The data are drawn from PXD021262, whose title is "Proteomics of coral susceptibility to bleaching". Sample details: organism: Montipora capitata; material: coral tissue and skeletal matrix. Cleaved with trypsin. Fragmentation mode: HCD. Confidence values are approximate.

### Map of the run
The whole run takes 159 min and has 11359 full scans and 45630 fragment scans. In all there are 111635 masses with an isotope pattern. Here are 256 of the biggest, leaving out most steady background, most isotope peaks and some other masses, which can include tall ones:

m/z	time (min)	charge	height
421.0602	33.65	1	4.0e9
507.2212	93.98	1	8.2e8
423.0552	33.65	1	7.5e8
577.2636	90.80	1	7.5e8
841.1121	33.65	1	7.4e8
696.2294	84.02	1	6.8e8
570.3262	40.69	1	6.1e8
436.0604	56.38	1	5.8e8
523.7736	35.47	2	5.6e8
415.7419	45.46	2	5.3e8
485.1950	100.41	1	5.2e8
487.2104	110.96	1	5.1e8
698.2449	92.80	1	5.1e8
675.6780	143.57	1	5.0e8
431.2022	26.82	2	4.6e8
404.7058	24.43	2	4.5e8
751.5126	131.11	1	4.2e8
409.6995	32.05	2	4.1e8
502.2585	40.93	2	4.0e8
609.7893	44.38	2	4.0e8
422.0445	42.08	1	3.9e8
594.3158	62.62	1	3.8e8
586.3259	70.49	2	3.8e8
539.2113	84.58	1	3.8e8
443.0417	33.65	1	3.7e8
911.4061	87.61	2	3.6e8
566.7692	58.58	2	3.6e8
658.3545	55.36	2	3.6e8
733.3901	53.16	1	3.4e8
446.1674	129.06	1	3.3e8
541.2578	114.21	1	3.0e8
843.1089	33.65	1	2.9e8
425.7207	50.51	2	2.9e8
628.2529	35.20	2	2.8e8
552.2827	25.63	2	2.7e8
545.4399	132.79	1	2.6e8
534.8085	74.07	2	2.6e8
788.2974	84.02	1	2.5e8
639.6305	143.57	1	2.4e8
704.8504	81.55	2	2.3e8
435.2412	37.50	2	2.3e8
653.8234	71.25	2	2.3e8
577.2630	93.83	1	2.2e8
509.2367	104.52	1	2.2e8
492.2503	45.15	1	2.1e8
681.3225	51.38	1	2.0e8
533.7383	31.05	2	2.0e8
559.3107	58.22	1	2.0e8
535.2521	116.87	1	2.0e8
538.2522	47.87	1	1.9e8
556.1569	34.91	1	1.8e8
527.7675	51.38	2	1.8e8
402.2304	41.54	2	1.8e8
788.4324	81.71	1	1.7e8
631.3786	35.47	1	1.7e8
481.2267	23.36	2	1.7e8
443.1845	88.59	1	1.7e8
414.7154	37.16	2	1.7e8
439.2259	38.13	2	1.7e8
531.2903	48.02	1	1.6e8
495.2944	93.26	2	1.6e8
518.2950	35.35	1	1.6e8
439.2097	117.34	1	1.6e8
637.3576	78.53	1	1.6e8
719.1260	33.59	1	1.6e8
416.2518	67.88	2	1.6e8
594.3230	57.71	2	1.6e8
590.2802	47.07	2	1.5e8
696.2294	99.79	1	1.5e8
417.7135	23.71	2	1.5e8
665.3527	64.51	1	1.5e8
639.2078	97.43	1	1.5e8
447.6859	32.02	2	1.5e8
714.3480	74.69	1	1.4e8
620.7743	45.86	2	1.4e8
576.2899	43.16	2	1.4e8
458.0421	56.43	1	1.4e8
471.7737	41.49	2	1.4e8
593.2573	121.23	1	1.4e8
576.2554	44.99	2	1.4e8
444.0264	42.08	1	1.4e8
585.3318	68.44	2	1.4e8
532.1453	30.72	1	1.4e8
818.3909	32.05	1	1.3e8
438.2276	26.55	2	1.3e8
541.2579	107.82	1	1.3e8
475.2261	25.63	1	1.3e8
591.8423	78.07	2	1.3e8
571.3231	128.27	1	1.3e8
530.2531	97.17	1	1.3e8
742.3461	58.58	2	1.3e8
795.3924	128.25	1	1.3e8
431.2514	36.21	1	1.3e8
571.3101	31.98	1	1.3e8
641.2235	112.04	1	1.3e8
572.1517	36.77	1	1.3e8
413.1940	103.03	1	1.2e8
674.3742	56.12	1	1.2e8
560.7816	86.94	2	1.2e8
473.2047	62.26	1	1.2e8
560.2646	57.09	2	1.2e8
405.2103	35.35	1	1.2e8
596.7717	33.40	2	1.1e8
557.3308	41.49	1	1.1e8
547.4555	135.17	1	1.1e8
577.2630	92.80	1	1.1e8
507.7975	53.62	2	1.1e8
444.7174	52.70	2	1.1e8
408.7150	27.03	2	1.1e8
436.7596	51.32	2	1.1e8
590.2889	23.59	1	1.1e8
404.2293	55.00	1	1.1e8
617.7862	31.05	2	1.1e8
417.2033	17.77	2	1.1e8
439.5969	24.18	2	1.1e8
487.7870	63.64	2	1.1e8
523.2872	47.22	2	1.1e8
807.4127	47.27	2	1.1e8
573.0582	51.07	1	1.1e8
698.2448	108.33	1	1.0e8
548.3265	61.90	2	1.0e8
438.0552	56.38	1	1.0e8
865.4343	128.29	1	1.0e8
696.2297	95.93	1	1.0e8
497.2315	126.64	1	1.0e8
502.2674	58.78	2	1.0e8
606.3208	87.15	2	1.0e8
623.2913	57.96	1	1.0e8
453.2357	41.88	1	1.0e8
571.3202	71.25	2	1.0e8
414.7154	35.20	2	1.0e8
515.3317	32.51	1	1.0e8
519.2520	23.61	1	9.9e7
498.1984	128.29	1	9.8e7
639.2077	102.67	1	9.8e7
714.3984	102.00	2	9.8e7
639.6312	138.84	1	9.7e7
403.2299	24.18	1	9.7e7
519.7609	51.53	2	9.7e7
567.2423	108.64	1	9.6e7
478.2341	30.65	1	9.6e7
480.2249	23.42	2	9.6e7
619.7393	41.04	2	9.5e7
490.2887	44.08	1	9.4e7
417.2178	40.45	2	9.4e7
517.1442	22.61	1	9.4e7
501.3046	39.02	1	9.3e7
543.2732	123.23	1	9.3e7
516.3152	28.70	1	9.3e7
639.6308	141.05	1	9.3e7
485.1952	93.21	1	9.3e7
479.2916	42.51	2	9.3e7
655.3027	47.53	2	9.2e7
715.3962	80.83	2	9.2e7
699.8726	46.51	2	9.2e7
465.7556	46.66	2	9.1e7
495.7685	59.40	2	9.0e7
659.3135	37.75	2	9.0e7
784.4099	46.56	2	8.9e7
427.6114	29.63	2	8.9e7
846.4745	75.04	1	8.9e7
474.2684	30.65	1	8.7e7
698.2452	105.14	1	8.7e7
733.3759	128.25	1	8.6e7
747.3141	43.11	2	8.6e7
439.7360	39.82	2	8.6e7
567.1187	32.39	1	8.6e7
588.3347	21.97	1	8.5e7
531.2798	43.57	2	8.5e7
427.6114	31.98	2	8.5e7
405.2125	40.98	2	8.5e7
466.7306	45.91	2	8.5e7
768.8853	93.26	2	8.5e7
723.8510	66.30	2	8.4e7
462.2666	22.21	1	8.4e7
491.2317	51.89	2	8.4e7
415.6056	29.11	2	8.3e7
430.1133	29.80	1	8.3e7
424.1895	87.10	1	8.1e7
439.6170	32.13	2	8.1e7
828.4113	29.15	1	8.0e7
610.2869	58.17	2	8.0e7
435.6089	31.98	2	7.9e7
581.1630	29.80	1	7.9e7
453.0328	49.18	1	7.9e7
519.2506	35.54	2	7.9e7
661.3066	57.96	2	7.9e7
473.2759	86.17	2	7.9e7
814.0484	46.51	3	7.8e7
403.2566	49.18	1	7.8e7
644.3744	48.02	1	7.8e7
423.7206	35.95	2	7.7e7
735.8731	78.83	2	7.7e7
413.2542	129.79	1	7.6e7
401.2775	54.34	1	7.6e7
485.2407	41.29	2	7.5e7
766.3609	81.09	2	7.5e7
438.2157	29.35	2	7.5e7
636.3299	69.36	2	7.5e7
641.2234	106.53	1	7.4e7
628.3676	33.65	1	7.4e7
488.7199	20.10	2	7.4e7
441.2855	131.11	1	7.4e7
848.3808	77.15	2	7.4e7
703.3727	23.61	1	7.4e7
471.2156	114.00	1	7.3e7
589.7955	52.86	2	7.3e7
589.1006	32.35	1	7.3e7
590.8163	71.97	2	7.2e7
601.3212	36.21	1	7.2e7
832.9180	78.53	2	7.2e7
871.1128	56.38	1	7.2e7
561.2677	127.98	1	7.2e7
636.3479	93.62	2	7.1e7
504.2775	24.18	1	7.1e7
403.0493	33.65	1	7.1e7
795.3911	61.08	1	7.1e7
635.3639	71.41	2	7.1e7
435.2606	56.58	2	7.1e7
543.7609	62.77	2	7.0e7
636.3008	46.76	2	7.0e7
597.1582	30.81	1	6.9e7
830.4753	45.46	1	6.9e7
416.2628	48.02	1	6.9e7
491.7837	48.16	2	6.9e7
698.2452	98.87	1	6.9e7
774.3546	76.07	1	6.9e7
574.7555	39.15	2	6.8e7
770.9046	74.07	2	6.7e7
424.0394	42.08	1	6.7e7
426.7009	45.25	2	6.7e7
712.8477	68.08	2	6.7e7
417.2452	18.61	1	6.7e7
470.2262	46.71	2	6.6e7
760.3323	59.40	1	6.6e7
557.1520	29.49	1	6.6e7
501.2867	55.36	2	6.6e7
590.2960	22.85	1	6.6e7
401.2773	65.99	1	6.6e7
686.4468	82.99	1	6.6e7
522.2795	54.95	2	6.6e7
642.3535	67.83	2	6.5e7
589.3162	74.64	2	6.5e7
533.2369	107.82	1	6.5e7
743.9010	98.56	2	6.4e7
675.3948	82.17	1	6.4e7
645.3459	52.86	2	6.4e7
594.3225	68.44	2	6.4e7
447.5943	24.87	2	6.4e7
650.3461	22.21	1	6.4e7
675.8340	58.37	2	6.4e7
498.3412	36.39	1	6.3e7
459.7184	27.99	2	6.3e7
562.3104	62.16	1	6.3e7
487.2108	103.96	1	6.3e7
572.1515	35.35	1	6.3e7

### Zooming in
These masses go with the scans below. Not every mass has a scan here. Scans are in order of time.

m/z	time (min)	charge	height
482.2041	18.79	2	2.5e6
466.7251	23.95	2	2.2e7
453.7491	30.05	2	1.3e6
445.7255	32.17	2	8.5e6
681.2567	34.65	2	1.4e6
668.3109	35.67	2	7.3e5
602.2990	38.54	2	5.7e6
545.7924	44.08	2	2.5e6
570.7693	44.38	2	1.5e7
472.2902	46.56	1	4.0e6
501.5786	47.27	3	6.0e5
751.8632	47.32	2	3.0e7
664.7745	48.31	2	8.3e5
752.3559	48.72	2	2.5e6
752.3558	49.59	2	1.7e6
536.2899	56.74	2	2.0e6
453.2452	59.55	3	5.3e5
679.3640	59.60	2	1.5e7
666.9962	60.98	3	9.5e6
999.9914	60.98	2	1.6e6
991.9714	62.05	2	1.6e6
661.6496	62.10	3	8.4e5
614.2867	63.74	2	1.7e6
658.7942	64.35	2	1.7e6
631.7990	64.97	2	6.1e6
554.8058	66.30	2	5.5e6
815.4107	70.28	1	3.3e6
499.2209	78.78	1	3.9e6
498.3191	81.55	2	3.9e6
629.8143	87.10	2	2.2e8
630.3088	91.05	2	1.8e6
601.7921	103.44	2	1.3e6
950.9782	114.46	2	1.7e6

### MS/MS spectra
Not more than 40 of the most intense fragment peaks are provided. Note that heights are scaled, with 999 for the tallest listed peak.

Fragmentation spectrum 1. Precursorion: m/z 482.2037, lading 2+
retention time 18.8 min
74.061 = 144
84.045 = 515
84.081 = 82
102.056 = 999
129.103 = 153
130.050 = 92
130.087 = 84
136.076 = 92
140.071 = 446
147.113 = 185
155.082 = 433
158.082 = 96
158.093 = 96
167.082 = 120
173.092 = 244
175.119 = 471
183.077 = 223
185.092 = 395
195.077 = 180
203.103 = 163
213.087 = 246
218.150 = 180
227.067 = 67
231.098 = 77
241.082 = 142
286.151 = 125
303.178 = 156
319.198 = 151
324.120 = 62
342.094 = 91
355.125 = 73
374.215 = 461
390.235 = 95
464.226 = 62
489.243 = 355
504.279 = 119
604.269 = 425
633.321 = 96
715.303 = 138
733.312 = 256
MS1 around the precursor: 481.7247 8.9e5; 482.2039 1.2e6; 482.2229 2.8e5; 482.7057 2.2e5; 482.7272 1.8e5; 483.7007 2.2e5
Ion assignments:
175.119: y1
303.178: y2
374.215: y3
489.243: y4
604.269: y5
733.312: y6
231.098: b2
158.093: y1-17
286.151: y2-17
715.303: y6-18
213.087: b2-18
102.056: a1
203.103: a2
74.061: immonium T
84.045: immonium E-18
Peptide matches:
- ETEDDAQR (near certain)

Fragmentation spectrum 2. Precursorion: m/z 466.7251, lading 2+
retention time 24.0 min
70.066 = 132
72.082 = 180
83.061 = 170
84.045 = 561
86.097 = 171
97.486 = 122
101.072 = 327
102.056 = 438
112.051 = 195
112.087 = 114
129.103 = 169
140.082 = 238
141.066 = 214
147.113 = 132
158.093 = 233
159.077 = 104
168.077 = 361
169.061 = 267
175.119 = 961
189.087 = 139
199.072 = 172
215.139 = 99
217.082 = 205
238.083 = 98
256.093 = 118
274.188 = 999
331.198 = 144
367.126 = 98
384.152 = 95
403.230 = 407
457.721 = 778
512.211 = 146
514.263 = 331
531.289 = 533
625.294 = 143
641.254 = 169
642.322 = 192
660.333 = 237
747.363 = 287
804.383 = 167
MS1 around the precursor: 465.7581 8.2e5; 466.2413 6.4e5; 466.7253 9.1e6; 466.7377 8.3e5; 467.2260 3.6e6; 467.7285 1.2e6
Ion assignments:
175.119: y1
274.188: y2
403.230: y3
531.289: y4
660.333: y5
747.363: y6
804.383: y7
514.263: y4-17
642.322: y5-18
168.077: b2-18
169.061: b2-17
256.093: b3-17
384.152: b4-18
512.211: b5-18
641.254: b6-18
101.072: a1
158.093: a2
457.721: p-18^2
189.087: internal-SE-28
199.072: internal-SE-18
217.082: internal-SE
72.082: immonium V
84.045: immonium E-18
102.056: immonium E
112.087: immonium R-17
Peptide matches:
- QGSEQEVR (near certain)

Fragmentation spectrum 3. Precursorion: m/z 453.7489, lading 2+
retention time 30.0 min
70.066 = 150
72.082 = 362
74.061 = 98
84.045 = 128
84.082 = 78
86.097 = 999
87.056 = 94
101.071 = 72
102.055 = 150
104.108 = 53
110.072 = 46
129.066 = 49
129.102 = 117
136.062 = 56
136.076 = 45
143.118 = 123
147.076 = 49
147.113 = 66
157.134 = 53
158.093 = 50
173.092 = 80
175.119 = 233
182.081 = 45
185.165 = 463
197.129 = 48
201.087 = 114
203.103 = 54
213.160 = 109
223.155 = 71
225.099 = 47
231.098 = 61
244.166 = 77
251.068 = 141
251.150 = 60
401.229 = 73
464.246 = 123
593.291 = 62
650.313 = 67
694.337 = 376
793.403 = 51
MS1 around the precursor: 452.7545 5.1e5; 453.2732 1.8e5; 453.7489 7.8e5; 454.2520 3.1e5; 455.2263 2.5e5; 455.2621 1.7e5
Ion assignments:
175.119: y1
464.246: y4
593.291: y5
694.337: y6
793.403: y7
213.160: b2
158.093: y1-17
185.165: a2
203.103: internal-TT
231.098: internal-TE
72.082: immonium V
74.061: immonium T
84.045: immonium E-18
86.097: immonium L/I
102.055: immonium E
Peptide matches:
- IVTETTSR (very likely)

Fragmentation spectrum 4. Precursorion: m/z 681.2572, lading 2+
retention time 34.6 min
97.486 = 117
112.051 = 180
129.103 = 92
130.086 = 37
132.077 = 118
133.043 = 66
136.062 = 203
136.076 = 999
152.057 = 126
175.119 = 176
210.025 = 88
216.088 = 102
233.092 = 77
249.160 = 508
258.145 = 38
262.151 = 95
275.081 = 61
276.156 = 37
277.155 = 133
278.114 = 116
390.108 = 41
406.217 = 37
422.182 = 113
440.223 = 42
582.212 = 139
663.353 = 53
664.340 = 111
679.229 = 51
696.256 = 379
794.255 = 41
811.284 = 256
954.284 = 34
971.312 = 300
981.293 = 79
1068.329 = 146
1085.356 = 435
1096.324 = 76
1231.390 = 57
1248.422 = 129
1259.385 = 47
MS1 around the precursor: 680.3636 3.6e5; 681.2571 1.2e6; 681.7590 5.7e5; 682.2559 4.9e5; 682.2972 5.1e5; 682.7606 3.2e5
Ion assignments:
175.119: y1
262.151: y2
422.182: y3
582.212: y4
696.256: y5
811.284: y6
971.312: y7
1085.356: y8
1248.422: y9
277.155: b2
679.229: y5-17
794.255: y6-17
954.284: y7-17
1068.329: y8-17
1231.390: y9-17
249.160: a2
275.081: internal-NC[Carbamidomethyl]
278.114: internal-YN
390.108: internal-NC[Carbamidomethyl]D
133.043: immonium C(cam)
136.076: immonium Y
Peptide matches:
- IYNC[Carbamidomethyl]DNC[Carbamidomethyl]C[Carbamidomethyl]SR (near certain)

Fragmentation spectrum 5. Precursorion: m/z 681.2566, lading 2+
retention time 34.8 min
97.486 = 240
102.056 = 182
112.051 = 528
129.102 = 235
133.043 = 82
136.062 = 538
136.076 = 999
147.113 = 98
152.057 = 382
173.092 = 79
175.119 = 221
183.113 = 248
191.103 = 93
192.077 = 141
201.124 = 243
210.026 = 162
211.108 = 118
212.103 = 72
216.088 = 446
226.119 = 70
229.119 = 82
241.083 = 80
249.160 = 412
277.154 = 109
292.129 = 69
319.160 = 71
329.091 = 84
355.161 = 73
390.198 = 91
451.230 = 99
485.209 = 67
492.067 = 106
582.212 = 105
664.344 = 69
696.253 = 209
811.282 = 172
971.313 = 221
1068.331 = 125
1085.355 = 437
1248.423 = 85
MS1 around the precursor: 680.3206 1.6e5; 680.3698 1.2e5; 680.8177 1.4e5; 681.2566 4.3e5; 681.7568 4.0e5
Same precursor as scan 4 and at about the same time. Shared peaks include that scan's b2, y1, y4, y5, y6, y7, y8 and y9.
Ion assignments:
175.119: y1
582.212: y4
696.253: y5
811.282: y6
971.313: y7
1085.355: y8
1248.423: y9
277.154: b2
1068.331: y8-17
249.160: a2
133.043: immonium C(cam)
136.076: immonium Y
Peptide matches:
- IYNC[Carbamidomethyl]DNC[Carbamidomethyl]C[Carbamidomethyl]SR (near certain)

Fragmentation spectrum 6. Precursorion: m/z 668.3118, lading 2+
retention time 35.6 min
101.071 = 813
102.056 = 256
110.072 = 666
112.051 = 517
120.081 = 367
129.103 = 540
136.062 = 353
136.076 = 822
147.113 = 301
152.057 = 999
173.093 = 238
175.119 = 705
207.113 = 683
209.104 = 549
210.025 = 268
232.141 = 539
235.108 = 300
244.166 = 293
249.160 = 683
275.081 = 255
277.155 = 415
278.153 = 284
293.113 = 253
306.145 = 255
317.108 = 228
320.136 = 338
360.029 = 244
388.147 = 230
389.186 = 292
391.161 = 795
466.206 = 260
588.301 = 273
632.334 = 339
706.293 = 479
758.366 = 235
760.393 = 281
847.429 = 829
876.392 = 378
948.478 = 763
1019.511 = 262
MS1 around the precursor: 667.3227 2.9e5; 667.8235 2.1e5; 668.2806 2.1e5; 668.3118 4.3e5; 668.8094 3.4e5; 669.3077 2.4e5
Ion assignments:
175.119: y1
632.334: y5
760.393: y6
847.429: y7
948.478: y8
1019.511: y9
317.108: b3
388.147: b4
101.071: immonium Q
102.056: immonium E
Peptide matches:
- DSNATSQSLQER (near certain)

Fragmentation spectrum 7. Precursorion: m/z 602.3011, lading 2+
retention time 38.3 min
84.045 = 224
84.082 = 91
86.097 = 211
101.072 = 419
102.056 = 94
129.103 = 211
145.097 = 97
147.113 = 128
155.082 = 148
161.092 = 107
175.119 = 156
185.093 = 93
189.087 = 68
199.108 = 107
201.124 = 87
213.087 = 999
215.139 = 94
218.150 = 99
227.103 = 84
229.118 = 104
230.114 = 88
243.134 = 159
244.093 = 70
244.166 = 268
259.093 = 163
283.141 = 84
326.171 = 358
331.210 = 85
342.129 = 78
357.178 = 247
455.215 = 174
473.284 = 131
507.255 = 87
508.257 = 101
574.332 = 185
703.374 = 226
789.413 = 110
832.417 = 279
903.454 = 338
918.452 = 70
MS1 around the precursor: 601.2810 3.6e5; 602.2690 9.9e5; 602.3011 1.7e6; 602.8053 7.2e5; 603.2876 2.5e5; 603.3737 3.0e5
Ion assignments:
175.119: y1
331.210: y3
473.284: y5
574.332: y6
703.374: y7
832.417: y8
903.454: y9
507.255: y10-18^2
155.082: b2-18
283.141: b3-18
145.097: a2
84.045: immonium E-18
101.072: immonium Q
102.056: immonium E
Peptide matches:
- ATQAEETAAGVR (near certain)

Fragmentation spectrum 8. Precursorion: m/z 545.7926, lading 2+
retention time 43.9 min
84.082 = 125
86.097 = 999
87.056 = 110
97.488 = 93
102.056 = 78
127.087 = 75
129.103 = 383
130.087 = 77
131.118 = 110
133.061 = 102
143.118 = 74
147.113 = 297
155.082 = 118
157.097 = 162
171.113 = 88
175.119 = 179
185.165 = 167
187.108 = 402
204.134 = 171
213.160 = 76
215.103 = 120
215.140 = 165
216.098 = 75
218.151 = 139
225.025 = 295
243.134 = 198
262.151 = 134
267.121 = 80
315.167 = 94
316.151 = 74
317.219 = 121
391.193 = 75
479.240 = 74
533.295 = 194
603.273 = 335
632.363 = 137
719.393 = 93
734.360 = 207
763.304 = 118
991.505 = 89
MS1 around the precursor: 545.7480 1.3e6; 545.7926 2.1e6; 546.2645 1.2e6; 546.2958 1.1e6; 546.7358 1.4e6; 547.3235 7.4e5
Ion assignments:
147.113: y1
218.151: y2
317.219: y3
533.295: y5
632.363: y6
719.393: y7
991.505: y10
157.097: b2
130.087: y1-17
129.103: a2
316.151: internal-VTD
84.082: immonium K-17
87.056: immonium N
Peptide matches:
- VGTNSVTDVAK (near certain)

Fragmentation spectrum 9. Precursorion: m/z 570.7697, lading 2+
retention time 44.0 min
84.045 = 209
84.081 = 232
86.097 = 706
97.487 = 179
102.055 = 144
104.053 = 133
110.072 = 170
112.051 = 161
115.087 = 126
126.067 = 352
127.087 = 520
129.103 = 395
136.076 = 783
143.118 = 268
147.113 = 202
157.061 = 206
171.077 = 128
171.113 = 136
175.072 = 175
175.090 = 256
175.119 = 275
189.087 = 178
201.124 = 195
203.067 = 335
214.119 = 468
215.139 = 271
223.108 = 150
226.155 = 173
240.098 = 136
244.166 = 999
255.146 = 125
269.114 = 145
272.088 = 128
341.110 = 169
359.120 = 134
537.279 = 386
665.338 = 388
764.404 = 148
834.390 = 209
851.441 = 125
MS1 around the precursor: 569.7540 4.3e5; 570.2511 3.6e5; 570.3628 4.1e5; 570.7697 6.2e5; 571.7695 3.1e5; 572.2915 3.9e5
Ion assignments:
175.119: y1
834.390: y7
115.087: a2
86.097: immonium L/I
136.076: immonium Y
Peptide matches:
- AAYC[Carbamidomethyl]NNTLGR as its M+1 isotope (toss-up)

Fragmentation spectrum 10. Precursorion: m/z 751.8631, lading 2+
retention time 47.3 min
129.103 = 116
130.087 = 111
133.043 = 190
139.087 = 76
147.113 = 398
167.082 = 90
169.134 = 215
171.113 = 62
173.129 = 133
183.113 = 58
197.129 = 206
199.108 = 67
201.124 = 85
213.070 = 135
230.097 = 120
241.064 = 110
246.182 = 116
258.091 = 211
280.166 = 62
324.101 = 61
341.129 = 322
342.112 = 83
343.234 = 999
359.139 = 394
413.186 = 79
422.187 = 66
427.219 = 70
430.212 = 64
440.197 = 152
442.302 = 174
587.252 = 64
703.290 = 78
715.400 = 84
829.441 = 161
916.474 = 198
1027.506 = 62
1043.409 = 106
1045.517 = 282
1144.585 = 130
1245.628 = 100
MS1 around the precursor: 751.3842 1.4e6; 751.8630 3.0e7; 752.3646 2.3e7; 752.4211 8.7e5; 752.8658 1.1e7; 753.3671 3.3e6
Ion assignments:
147.113: y1
246.182: y2
343.234: y3
442.302: y4
715.400: y7
829.441: y8
916.474: y9
1045.517: y10
1144.585: y11
1245.628: y12
258.091: b2
359.139: b3
587.252: b5
129.103: y1-18
130.087: y1-17
1027.506: y10-18
341.129: b3-18
440.197: b4-18
1043.409: b10-18
133.043: a1
230.097: a2
169.134: internal-VP-28
171.113: internal-PT-28
173.129: internal-TV-28
183.113: internal-TV-18
197.129: internal-VP
199.108: internal-PT
201.124: internal-TV
427.219: internal-PTVE
Peptide matches:
- C[Carbamidomethyl]PTVESNGSEVPVK (near certain)

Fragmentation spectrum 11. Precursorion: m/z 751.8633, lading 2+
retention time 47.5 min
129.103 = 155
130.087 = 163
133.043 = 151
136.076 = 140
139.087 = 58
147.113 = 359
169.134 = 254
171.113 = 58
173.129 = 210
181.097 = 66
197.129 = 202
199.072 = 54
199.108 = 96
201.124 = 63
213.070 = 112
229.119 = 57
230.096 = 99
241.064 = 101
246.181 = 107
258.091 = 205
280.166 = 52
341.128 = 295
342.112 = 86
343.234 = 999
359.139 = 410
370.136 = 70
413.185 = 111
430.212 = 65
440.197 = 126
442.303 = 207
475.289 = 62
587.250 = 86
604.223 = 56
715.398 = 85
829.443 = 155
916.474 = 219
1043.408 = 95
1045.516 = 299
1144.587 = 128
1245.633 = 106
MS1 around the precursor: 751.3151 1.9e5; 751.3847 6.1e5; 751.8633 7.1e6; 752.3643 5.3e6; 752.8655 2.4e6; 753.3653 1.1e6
The same precursor as scan 10 and at about the same time. Shared peaks include scan 10's y3, y4, y7, y8, y9, y10, y11 and y12.
Ion assignments:
147.113: y1
246.181: y2
343.234: y3
442.303: y4
715.398: y7
829.443: y8
916.474: y9
1045.516: y10
1144.587: y11
1245.633: y12
258.091: b2
359.139: b3
587.250: b5
129.103: y1-18
130.087: y1-17
341.128: b3-18
440.197: b4-18
1043.408: b10-18
133.043: a1
230.096: a2
169.134: internal-VP-28
171.113: internal-PT-28
173.129: internal-TV-28
181.097: internal-PT-18
197.129: internal-VP
199.108: internal-PT
201.124: internal-TV
229.119: internal-VE
Peptide matches:
- C[Carbamidomethyl]PTVESNGSEVPVK (near certain)

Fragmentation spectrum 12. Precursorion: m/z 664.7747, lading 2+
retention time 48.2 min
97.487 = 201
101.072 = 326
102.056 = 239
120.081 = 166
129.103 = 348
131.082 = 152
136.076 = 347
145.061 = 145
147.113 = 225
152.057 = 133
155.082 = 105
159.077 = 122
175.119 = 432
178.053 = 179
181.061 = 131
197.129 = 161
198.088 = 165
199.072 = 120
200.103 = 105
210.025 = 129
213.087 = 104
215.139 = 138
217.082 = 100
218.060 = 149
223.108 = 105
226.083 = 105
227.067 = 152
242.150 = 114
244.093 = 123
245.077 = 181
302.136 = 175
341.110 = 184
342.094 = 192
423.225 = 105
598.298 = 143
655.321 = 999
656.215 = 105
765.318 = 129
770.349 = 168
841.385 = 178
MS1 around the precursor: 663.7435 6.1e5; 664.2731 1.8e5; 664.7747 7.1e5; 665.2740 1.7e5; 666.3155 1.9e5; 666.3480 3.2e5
Ion assignments:
175.119: y1
598.298: y4
655.321: y5
770.349: y6
841.385: y7
244.093: b2
226.083: b2-18
227.067: b2-17
341.110: b3-18
342.094: b3-17
656.215: b6-18
101.072: a1
155.082: internal-GP
217.082: internal-DE-28
245.077: internal-DE
102.056: immonium E
136.076: immonium Y
Peptide matches:
- QDDEADGPYYR (near certain)

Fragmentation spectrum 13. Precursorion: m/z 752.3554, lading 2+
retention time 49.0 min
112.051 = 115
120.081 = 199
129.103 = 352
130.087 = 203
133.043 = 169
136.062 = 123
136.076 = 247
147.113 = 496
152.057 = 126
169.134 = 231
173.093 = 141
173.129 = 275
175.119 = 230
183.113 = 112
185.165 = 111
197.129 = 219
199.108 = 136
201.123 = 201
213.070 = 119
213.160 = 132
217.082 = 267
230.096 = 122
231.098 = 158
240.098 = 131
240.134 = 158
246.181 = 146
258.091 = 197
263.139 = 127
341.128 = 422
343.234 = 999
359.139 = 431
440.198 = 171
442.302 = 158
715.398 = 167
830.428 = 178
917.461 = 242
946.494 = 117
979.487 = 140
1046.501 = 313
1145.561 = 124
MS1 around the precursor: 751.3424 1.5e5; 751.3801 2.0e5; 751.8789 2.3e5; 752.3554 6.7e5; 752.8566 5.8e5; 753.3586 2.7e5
Relative to scan 11, this peptide measures about 0.98 Da heavier. Recurring here: scan 11's b2, b3, y1, y2, y3, y4 and y7. Moved by the same mass: that scan's y8 to 830.428, y9 to 917.461, y10 to 1046.501, y11 to 1145.561.
Ion assignments:
147.113: y1
246.181: y2
343.234: y3
442.302: y4
715.398: y7
830.428: y8
917.461: y9
1046.501: y10
1145.561: y11
258.091: b2
359.139: b3
129.103: y1-18
130.087: y1-17
341.128: b3-18
440.198: b4-18
133.043: a1
230.096: a2
169.134: internal-VP-28
173.129: internal-TV-28
183.113: internal-TV-18
197.129: internal-VP
199.108: internal-PT
201.123: internal-TV
217.082: internal-ES
Peptide matches:
- C[Carbamidomethyl]PTVESN[Deamidated]GSEVPVK (near certain)

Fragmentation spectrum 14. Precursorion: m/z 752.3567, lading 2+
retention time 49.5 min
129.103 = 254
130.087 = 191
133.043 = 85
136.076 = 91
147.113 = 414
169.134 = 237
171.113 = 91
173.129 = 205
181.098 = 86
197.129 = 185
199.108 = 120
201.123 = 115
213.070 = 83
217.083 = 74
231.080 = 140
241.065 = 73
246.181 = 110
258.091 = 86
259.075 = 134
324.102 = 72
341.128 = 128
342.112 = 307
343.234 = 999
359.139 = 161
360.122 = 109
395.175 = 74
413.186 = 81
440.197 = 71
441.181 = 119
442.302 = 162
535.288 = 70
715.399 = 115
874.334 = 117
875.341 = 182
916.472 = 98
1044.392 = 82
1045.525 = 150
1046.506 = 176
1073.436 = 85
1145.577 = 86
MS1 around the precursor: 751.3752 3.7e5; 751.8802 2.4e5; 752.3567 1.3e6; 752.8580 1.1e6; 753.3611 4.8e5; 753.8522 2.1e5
Same precursor as scan 13 and at about the same time. Shared peaks include scan 13's b3, y1, y2, y3, y4, y7, y10 and y11.
Ion assignments:
147.113: y1
246.181: y2
343.234: y3
442.302: y4
715.399: y7
1046.506: y10
1145.577: y11
258.091: b2
359.139: b3
129.103: y1-18
130.087: y1-17
341.128: b3-18
440.197: b4-18
1044.392: b10-18
133.043: a1
169.134: internal-VP-28
171.113: internal-PT-28
173.129: internal-TV-28
181.098: internal-PT-18
197.129: internal-VP
199.108: internal-PT
201.123: internal-TV
217.083: internal-ES
Peptide matches:
- C[Carbamidomethyl]PTVESN[Deamidated]GSEVPVK (toss-up)

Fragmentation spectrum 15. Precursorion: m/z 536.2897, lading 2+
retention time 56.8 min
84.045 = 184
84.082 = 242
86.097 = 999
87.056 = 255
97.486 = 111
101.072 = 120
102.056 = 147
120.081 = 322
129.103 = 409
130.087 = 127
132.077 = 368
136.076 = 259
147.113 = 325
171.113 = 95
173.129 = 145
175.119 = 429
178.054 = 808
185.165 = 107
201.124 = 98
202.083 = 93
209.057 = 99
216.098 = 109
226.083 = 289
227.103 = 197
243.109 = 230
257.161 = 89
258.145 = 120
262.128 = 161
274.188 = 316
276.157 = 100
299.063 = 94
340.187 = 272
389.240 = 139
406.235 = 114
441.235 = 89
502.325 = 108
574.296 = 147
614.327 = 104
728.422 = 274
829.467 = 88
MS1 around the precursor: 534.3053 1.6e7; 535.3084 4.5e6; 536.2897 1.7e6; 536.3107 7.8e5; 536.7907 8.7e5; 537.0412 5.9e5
Ion assignments:
147.113: y1
276.157: y2
389.240: y3
502.325: y4
728.422: y6
829.467: y7
243.109: b2
129.103: y1-18
130.087: y1-17
258.145: y2-18
406.235: y7-18^2
226.083: b2-17
87.056: a1
340.187: internal-PEL
441.235: internal-TPEL
84.045: immonium E-18
84.082: immonium K-17
86.097: immonium L/I
101.072: immonium Q
102.056: immonium E
Peptide matches:
- NQTPELLEK (near certain)

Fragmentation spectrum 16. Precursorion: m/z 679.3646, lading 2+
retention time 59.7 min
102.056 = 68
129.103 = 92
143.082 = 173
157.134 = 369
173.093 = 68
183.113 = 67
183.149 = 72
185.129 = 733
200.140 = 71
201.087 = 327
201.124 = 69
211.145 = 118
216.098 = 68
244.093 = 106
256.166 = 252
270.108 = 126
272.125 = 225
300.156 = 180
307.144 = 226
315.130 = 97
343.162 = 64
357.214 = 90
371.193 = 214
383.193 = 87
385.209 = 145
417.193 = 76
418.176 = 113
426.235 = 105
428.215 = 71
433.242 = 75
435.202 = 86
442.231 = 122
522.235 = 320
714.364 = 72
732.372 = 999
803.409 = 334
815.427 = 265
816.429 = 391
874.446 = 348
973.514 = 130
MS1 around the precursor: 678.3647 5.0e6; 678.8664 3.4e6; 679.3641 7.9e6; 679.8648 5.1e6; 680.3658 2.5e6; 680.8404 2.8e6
Ion assignments:
307.144: y2
435.202: y3
522.235: y4
732.372: y6
803.409: y7
874.446: y8
973.514: y9
185.129: b2
256.166: b3
385.209: b4
129.103: y1-18
417.193: y3-18
418.176: y3-17
714.364: y6-18
157.134: a2
357.214: a4
143.082: internal-AA
173.093: internal-AE-28
183.113: internal-IS-18
183.149: internal-PI-28
201.087: internal-AE
201.124: internal-IS
211.145: internal-PI
216.098: internal-SQ
272.125: internal-AAE
300.156: internal-AEV
371.193: internal-AAEV
426.235: internal-PISQ
102.056: immonium E
Peptide matches:
- IAAEVAAPISQC[Carbamidomethyl]K (near certain)

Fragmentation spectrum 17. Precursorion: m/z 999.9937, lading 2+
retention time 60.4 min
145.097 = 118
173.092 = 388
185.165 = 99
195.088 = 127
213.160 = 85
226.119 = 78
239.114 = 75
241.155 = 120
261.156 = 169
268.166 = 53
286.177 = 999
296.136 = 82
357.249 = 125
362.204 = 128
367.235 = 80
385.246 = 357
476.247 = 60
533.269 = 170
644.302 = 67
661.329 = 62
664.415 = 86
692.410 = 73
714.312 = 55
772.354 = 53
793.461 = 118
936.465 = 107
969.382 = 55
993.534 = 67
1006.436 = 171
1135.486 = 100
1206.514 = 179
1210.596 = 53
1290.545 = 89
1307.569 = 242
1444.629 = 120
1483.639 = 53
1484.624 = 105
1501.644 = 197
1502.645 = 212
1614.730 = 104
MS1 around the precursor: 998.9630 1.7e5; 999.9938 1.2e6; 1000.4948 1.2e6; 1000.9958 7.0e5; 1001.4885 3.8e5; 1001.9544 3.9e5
Ion assignments:
261.156: y2
1501.644: y14
1614.730: y15
173.092: b2
286.177: b3
385.246: b4
1483.639: y14-18
1484.624: y14-17
268.166: b3-18
367.235: b4-18
145.097: a2
357.249: a4
185.165: internal-IV-28
213.160: internal-IV
239.114: internal-HT
1502.645: y14 13C
Peptide matches:
- TAIVIAHTAEGC[Carbamidomethyl]QQGNSNK (very likely)

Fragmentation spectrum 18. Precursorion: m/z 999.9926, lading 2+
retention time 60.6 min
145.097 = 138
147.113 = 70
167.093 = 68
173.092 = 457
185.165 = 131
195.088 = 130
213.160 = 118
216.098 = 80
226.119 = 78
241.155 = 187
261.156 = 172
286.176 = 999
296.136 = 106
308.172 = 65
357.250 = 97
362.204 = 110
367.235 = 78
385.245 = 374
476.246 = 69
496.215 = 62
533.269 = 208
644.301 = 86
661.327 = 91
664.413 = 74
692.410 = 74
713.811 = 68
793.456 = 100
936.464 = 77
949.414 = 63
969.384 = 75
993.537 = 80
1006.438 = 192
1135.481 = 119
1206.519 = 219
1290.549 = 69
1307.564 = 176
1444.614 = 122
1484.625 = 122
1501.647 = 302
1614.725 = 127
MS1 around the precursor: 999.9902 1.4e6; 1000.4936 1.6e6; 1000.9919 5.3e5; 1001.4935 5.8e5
The same precursor as scan 17 and at about the same time. Recurring here: that scan's b2, b3, b4, y2, y14 and y15.
Ion assignments:
147.113: y1
261.156: y2
1501.647: y14
1614.725: y15
173.092: b2
286.176: b3
385.245: b4
1484.625: y14-17
367.235: b4-18
145.097: a2
357.250: a4
185.165: internal-IV-28
213.160: internal-IV
Peptide matches:
- TAIVIAHTAEGC[Carbamidomethyl]QQGNSNK (very likely)

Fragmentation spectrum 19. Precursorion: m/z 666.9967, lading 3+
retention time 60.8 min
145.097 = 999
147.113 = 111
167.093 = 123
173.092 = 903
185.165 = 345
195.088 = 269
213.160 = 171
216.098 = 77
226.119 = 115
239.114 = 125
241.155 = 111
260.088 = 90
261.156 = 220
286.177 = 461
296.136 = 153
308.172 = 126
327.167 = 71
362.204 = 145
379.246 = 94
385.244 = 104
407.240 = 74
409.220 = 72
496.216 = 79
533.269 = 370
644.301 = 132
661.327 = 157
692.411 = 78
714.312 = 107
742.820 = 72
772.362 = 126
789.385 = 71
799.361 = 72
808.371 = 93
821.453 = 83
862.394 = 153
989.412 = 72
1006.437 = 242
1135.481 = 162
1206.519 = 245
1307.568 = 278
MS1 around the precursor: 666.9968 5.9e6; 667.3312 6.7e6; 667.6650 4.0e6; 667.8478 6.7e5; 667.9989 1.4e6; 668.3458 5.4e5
The same neutral mass as scan 18, at another charge and at about the same time. Shared peaks include that scan's b2, b3, b4, y1 and y2.
Ion assignments:
147.113: y1
261.156: y2
173.092: b2
286.177: b3
385.244: b4
742.820: y14-17^2
799.361: y15-17^2
145.097: a2
185.165: internal-IV-28
213.160: internal-IV
239.114: internal-HT
Peptide matches:
- TAIVIAHTAEGC[Carbamidomethyl]QQGNSNK (likely)

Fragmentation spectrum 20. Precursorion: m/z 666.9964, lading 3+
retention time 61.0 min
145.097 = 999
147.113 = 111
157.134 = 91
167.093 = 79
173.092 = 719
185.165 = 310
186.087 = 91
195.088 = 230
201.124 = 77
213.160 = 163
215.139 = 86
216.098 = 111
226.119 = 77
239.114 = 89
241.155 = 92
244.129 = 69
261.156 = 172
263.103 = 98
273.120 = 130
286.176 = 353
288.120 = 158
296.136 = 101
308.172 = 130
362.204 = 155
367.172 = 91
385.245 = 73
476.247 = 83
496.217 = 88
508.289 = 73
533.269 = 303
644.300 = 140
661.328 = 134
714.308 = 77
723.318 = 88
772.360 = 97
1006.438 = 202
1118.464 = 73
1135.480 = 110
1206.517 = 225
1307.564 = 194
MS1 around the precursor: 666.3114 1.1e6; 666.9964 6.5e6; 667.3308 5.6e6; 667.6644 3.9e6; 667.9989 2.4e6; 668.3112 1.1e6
Same neutral mass as scan 18, at another charge and at about the same time. Recurring here: scan 18's b2, b3, b4, y1 and y2.
Ion assignments:
147.113: y1
261.156: y2
173.092: b2
286.176: b3
385.245: b4
244.129: y2-17
145.097: a2
Peptide matches:
- TAIVIAHTAEGC[Carbamidomethyl]QQGNSNK (very likely)

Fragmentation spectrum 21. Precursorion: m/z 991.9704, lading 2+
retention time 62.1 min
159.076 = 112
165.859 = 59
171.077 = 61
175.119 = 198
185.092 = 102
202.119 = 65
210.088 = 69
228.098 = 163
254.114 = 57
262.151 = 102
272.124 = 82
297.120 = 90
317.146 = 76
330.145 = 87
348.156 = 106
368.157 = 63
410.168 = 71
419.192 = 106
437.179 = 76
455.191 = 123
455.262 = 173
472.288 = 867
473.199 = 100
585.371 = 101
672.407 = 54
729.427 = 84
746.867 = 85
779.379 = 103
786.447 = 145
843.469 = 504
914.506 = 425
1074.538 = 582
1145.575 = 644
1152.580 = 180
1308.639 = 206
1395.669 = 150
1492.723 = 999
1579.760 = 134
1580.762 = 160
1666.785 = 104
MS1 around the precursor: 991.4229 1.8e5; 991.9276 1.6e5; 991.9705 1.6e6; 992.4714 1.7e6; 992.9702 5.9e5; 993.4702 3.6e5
Ion assignments:
175.119: y1
262.151: y2
472.288: y4
585.371: y5
672.407: y6
729.427: y7
786.447: y8
843.469: y9
914.506: y10
1074.538: y11
1145.575: y12
1308.639: y13
1395.669: y14
1492.723: y15
746.867: y15^2
1579.760: y16
1666.785: y17
159.076: b2
317.146: b4
455.262: y4-17
473.199: b6-18
185.092: internal-SP
254.114: internal-SSP-18
272.124: internal-SSP
330.145: internal-PSY-18
348.156: internal-PSY
419.192: internal-PSYA
1580.762: y16 13C
Peptide matches:
- ASGTSSPSYAC[Carbamidomethyl]AGGGSIPLSR (near certain)

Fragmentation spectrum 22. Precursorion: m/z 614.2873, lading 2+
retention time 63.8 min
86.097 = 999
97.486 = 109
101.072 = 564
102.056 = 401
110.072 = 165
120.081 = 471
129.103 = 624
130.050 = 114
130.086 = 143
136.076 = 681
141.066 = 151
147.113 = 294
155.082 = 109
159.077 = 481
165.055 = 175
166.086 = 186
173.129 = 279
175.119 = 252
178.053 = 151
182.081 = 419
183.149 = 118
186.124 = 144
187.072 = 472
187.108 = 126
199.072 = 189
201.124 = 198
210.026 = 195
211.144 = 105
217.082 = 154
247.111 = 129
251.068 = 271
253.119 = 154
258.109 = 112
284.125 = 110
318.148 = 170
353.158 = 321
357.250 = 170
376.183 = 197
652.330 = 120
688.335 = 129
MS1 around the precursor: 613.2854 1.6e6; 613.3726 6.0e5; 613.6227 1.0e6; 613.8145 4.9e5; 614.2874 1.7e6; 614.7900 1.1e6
Ion assignments:
147.113: y1
376.183: y3
652.330: y5
187.072: b2
258.109: b3
129.103: y1-18
130.086: y1-17
159.077: a2
86.097: immonium L/I
120.081: immonium F
136.076: immonium Y
Peptide matches:
- DAAGNFYINDK (near certain)

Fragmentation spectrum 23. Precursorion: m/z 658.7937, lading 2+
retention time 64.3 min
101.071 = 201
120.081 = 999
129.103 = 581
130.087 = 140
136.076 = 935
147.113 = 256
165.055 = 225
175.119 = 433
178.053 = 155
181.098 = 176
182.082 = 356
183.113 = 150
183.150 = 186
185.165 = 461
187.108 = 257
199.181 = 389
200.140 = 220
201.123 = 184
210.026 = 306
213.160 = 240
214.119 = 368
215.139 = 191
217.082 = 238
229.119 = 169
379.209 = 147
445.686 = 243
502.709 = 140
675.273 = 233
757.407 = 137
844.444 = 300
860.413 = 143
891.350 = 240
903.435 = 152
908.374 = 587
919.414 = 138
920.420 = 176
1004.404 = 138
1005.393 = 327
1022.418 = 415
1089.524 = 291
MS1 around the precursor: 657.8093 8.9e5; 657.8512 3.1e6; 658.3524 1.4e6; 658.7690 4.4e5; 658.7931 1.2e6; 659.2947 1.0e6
Ion assignments:
182.082: y1
908.374: b7
1022.418: b8
675.273: b5-17
891.350: b7-17
445.686: b7-18^2
1004.404: b8-18
1005.393: b8-17
502.709: b8-18^2
101.071: a1
136.076: immonium Y
Peptide matches:
- QYRDETDNLY (very likely)

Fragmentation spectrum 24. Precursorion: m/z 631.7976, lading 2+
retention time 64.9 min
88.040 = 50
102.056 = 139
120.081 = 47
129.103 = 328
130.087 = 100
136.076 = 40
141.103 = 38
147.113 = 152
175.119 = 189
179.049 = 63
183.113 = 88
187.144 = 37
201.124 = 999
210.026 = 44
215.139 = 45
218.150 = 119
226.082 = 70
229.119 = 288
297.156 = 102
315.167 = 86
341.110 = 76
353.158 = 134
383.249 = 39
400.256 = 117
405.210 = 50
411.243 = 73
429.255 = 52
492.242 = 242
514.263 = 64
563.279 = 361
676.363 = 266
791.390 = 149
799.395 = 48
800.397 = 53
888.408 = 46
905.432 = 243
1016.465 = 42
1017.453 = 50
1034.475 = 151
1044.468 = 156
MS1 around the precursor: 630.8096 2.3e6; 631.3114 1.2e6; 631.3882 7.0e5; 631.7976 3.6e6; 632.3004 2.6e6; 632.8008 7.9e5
Ion assignments:
175.119: y1
405.210: y3
492.242: y4
563.279: y5
676.363: y6
791.390: y7
905.432: y8
1034.475: y9
229.119: b2
888.408: y8-17
1016.465: y9-18
1017.453: y9-17
88.040: a1
201.124: a2
102.056: immonium E
Peptide matches:
- DLENDLASTER (near certain)

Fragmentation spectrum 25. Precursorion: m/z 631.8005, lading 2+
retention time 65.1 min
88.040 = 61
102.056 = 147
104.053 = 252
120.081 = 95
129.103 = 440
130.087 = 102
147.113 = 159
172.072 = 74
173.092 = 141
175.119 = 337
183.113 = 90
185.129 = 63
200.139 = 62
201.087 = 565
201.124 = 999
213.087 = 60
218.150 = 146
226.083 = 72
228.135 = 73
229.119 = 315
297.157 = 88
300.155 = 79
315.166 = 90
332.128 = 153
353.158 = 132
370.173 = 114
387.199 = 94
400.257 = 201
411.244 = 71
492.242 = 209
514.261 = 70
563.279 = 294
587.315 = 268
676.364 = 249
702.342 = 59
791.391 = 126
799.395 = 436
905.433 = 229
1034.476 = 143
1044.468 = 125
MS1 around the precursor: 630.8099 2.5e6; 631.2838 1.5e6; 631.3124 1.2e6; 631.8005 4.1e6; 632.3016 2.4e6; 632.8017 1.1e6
Same precursor as scan 24 and at about the same time. Shared peaks include scan 24's b2, y1, y4, y5, y6, y7, y8 and y9.
Ion assignments:
175.119: y1
492.242: y4
563.279: y5
676.364: y6
791.391: y7
905.433: y8
1034.476: y9
229.119: b2
387.199: y3-18
88.040: a1
201.124: a2
185.129: internal-LA
300.155: internal-DLA
102.056: immonium E
Peptide matches:
- DLENDLASTER (near certain)

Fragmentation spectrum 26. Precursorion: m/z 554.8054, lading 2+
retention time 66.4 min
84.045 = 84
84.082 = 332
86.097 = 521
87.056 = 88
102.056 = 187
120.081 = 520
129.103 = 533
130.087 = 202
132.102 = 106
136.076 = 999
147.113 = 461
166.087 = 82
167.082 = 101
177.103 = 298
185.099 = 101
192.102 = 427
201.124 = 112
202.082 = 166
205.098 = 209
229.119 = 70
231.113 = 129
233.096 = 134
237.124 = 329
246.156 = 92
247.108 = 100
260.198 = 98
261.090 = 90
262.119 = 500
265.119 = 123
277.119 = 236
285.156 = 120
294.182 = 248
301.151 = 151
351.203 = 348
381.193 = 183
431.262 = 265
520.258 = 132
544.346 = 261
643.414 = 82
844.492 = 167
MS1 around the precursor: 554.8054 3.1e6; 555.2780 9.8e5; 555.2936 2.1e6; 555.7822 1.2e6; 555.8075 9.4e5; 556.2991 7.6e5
Ion assignments:
147.113: y1
260.198: y2
431.262: y4
544.346: y5
643.414: y6
844.492: y8
265.119: b2
129.103: y1-18
130.087: y1-17
247.108: b2-18
237.124: a2
285.156: internal-IGN
301.151: internal-SNV
84.082: immonium K-17
86.097: immonium L/I
87.056: immonium N
136.076: immonium Y
Peptide matches:
- YTSNVIGNLK (near certain)

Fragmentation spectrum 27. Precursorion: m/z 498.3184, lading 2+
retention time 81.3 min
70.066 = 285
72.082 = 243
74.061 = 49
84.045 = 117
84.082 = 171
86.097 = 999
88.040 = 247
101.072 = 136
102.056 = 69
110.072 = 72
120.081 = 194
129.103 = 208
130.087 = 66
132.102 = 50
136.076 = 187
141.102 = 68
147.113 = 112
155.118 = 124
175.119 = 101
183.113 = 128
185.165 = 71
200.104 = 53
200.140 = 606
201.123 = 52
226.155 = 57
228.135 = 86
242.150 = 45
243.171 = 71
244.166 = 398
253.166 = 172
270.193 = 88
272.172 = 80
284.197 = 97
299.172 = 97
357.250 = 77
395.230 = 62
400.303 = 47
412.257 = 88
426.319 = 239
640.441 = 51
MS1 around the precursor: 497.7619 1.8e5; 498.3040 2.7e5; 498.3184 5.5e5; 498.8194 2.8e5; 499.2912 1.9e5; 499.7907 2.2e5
Ion assignments:
147.113: y1
244.166: y2
357.250: y3
640.441: y6
228.135: b2
129.103: y1-18
130.087: y1-17
226.155: y2-18
200.140: a2
200.104: internal-QA
242.150: internal-IQ
284.197: internal-AVL
299.172: internal-QAV
412.257: internal-IQAV
70.066: immonium P
72.082: immonium V
84.045: immonium Q-17
84.082: immonium K-17
86.097: immonium L/I
101.072: immonium Q
Peptide matches:
- NIQAVLLPK (near certain)

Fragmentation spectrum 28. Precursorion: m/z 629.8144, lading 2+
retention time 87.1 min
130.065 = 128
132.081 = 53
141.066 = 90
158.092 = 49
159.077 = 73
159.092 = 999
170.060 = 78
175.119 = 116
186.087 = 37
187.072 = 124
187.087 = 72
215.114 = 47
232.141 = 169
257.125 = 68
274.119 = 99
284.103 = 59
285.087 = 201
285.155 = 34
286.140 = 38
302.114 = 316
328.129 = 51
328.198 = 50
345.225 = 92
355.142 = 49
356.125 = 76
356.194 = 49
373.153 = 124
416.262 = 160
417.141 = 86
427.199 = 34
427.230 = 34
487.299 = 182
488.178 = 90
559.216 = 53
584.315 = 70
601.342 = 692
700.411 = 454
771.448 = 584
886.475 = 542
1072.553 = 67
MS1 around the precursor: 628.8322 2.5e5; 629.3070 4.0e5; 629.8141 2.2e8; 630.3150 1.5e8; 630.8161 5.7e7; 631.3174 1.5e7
Ion assignments:
175.119: y1
232.141: y2
345.225: y3
416.262: y4
487.299: y5
601.342: y6
700.411: y7
771.448: y8
886.475: y9
1072.553: y10
187.072: b2
373.153: b3
488.178: b4
559.216: b5
158.092: y1-17
215.114: y2-17
328.198: y3-17
584.315: y6-17
355.142: b3-18
159.077: a2
186.087: internal-NA
257.125: internal-NAA
274.119: internal-DW-28
285.155: internal-AVN
286.140: internal-DAV
302.114: internal-DW
356.194: internal-AVNA
417.141: internal-DWD
159.092: immonium W
Peptide matches:
- ADWDAVNAAIGR (toss-up)
- ADWDAVNAALGR (toss-up)

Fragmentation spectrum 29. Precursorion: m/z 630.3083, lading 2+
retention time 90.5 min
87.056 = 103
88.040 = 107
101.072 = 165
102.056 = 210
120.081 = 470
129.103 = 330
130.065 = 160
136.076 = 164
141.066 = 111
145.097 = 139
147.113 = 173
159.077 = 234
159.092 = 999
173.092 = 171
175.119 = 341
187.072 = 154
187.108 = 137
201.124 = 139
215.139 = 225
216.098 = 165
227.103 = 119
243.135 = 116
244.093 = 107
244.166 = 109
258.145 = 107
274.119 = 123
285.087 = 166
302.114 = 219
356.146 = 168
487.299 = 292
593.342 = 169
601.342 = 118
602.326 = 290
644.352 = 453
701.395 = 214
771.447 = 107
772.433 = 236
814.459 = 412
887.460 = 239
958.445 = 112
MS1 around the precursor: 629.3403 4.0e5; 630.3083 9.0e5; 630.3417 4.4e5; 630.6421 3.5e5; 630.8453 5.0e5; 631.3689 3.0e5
Ion assignments:
175.119: y1
487.299: y5
602.326: y6
701.395: y7
772.433: y8
887.460: y9
187.072: b2
159.077: a2
88.040: immonium D
159.092: immonium W
Peptide matches:
- ADWDAVN[Deamidated]AAIGR (toss-up)
- ADWDAVN[Deamidated]AALGR (toss-up)

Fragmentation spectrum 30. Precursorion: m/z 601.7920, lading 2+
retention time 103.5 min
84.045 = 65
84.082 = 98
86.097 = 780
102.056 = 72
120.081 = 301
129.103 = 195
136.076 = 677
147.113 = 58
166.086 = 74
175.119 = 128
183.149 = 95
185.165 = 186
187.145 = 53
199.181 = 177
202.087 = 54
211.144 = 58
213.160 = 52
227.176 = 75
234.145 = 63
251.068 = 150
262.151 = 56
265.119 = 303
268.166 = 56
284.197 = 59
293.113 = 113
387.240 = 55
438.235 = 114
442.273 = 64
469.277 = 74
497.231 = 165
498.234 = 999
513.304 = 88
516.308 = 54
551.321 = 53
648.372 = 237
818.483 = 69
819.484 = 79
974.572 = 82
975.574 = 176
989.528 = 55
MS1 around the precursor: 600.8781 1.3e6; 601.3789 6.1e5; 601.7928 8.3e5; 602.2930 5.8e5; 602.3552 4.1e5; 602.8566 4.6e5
Ion assignments:
147.113: y1
234.145: y2
438.235: y4
551.321: y5
648.372: y6
293.113: b2
129.103: y1-18
265.119: a2
183.149: internal-PL-28
211.144: internal-PL
268.166: internal-PLG
84.045: immonium E-18
84.082: immonium K-17
86.097: immonium L/I
102.056: immonium E
120.081: immonium F
136.076: immonium Y
Peptide matches:
- YEFDPLGFSK (near certain)

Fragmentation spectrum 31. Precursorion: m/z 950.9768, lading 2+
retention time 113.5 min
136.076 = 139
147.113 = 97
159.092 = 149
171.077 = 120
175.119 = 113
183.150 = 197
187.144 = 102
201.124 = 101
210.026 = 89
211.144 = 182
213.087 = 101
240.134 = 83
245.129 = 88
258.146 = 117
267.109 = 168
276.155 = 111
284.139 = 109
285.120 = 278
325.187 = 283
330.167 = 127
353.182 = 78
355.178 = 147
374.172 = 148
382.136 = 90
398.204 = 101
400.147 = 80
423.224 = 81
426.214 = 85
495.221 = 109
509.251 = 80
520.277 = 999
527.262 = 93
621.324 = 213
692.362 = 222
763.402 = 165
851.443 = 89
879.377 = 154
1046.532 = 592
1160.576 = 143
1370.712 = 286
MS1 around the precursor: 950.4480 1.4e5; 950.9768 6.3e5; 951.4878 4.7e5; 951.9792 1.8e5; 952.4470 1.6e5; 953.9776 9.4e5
Ion assignments:
147.113: y1
276.155: y2
423.224: y3
520.277: y4
621.324: y5
692.362: y6
763.402: y7
1046.532: y9
1160.576: y10
1370.712: y12
258.146: y2-18
285.120: b4-18
398.204: b5-18
183.150: internal-PL-28
211.144: internal-PL
213.087: internal-DP
245.129: internal-PF
284.139: internal-PW
325.187: internal-PLN
330.167: internal-TLD
355.178: internal-PWA
374.172: internal-PFE
426.214: internal-PWAA
527.262: internal-PWAAT
159.092: immonium W
Peptide matches:
- GGSTLDPLNPWAATPFEK (near certain)

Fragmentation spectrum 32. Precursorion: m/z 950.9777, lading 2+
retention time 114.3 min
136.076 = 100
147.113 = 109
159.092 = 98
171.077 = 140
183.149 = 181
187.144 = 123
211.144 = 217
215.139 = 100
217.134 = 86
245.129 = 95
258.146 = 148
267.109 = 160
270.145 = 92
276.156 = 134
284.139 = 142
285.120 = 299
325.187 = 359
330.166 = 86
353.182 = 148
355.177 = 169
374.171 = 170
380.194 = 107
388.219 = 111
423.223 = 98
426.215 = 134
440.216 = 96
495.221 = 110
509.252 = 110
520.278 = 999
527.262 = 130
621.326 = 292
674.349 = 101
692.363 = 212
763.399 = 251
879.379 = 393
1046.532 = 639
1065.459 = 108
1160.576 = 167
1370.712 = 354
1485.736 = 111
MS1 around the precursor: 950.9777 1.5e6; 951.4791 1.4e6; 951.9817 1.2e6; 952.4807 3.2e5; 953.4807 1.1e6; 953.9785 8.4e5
Same precursor as scan 31. Shared peaks include that scan's y3, y4, y5, y6, y7, y9, y10 and y12.
Ion assignments:
147.113: y1
276.156: y2
423.223: y3
520.278: y4
621.326: y5
692.363: y6
763.399: y7
1046.532: y9
1160.576: y10
1370.712: y12
1485.736: y13
258.146: y2-18
674.349: y6-18
285.120: b4-18
183.149: internal-PL-28
187.144: internal-TL-28
211.144: internal-PL
215.139: internal-TL
217.134: internal-PF-28
245.129: internal-PF
270.145: internal-ATP
284.139: internal-PW
325.187: internal-PLN
330.166: internal-TLD
355.177: internal-PWA
374.171: internal-PFE
426.215: internal-PWAA
440.216: internal-DPLN
527.262: internal-PWAAT
159.092: immonium W
Peptide matches:
- GGSTLDPLNPWAATPFEK (near certain)

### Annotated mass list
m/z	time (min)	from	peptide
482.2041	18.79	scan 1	ETEDDAQR
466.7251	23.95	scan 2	QGSEQEVR
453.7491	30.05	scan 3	IVTETTSR
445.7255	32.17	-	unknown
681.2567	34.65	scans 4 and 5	IYNC[Carbamidomethyl]DNC[Carbamidomethyl]C[Carbamidomethyl]SR
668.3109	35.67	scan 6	DSNATSQSLQER
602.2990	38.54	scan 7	ATQAEETAAGVR
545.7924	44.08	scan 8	VGTNSVTDVAK
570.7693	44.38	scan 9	AAYC[Carbamidomethyl]NNTLGR as its M+1 isotope (only a guess)
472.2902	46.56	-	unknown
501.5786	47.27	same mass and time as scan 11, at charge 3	C[Carbamidomethyl]PTVESNGSEVPVK
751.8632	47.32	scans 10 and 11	C[Carbamidomethyl]PTVESNGSEVPVK
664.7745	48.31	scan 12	QDDEADGPYYR
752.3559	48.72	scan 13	C[Carbamidomethyl]PTVESN[Deamidated]GSEVPVK
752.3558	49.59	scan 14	C[Carbamidomethyl]PTVESN[Deamidated]GSEVPVK (uncertain)
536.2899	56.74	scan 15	NQTPELLEK
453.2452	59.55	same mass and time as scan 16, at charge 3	IAAEVAAPISQC[Carbamidomethyl]K
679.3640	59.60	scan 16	IAAEVAAPISQC[Carbamidomethyl]K
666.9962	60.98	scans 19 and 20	TAIVIAHTAEGC[Carbamidomethyl]QQGNSNK
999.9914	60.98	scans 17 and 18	TAIVIAHTAEGC[Carbamidomethyl]QQGNSNK
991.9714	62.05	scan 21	ASGTSSPSYAC[Carbamidomethyl]AGGGSIPLSR
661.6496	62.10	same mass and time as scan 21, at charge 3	ASGTSSPSYAC[Carbamidomethyl]AGGGSIPLSR
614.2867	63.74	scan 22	DAAGNFYINDK
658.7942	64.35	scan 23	QYRDETDNLY
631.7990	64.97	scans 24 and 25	DLENDLASTER
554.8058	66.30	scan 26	YTSNVIGNLK
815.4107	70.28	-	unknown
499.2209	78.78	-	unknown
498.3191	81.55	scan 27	NIQAVLLPK
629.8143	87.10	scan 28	ADWDAVNAAIGR (I or L uncertain)
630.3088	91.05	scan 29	ADWDAVN[Deamidated]AAIGR (I or L uncertain)
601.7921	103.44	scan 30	YEFDPLGFSK
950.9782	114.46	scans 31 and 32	GGSTLDPLNPWAATPFEK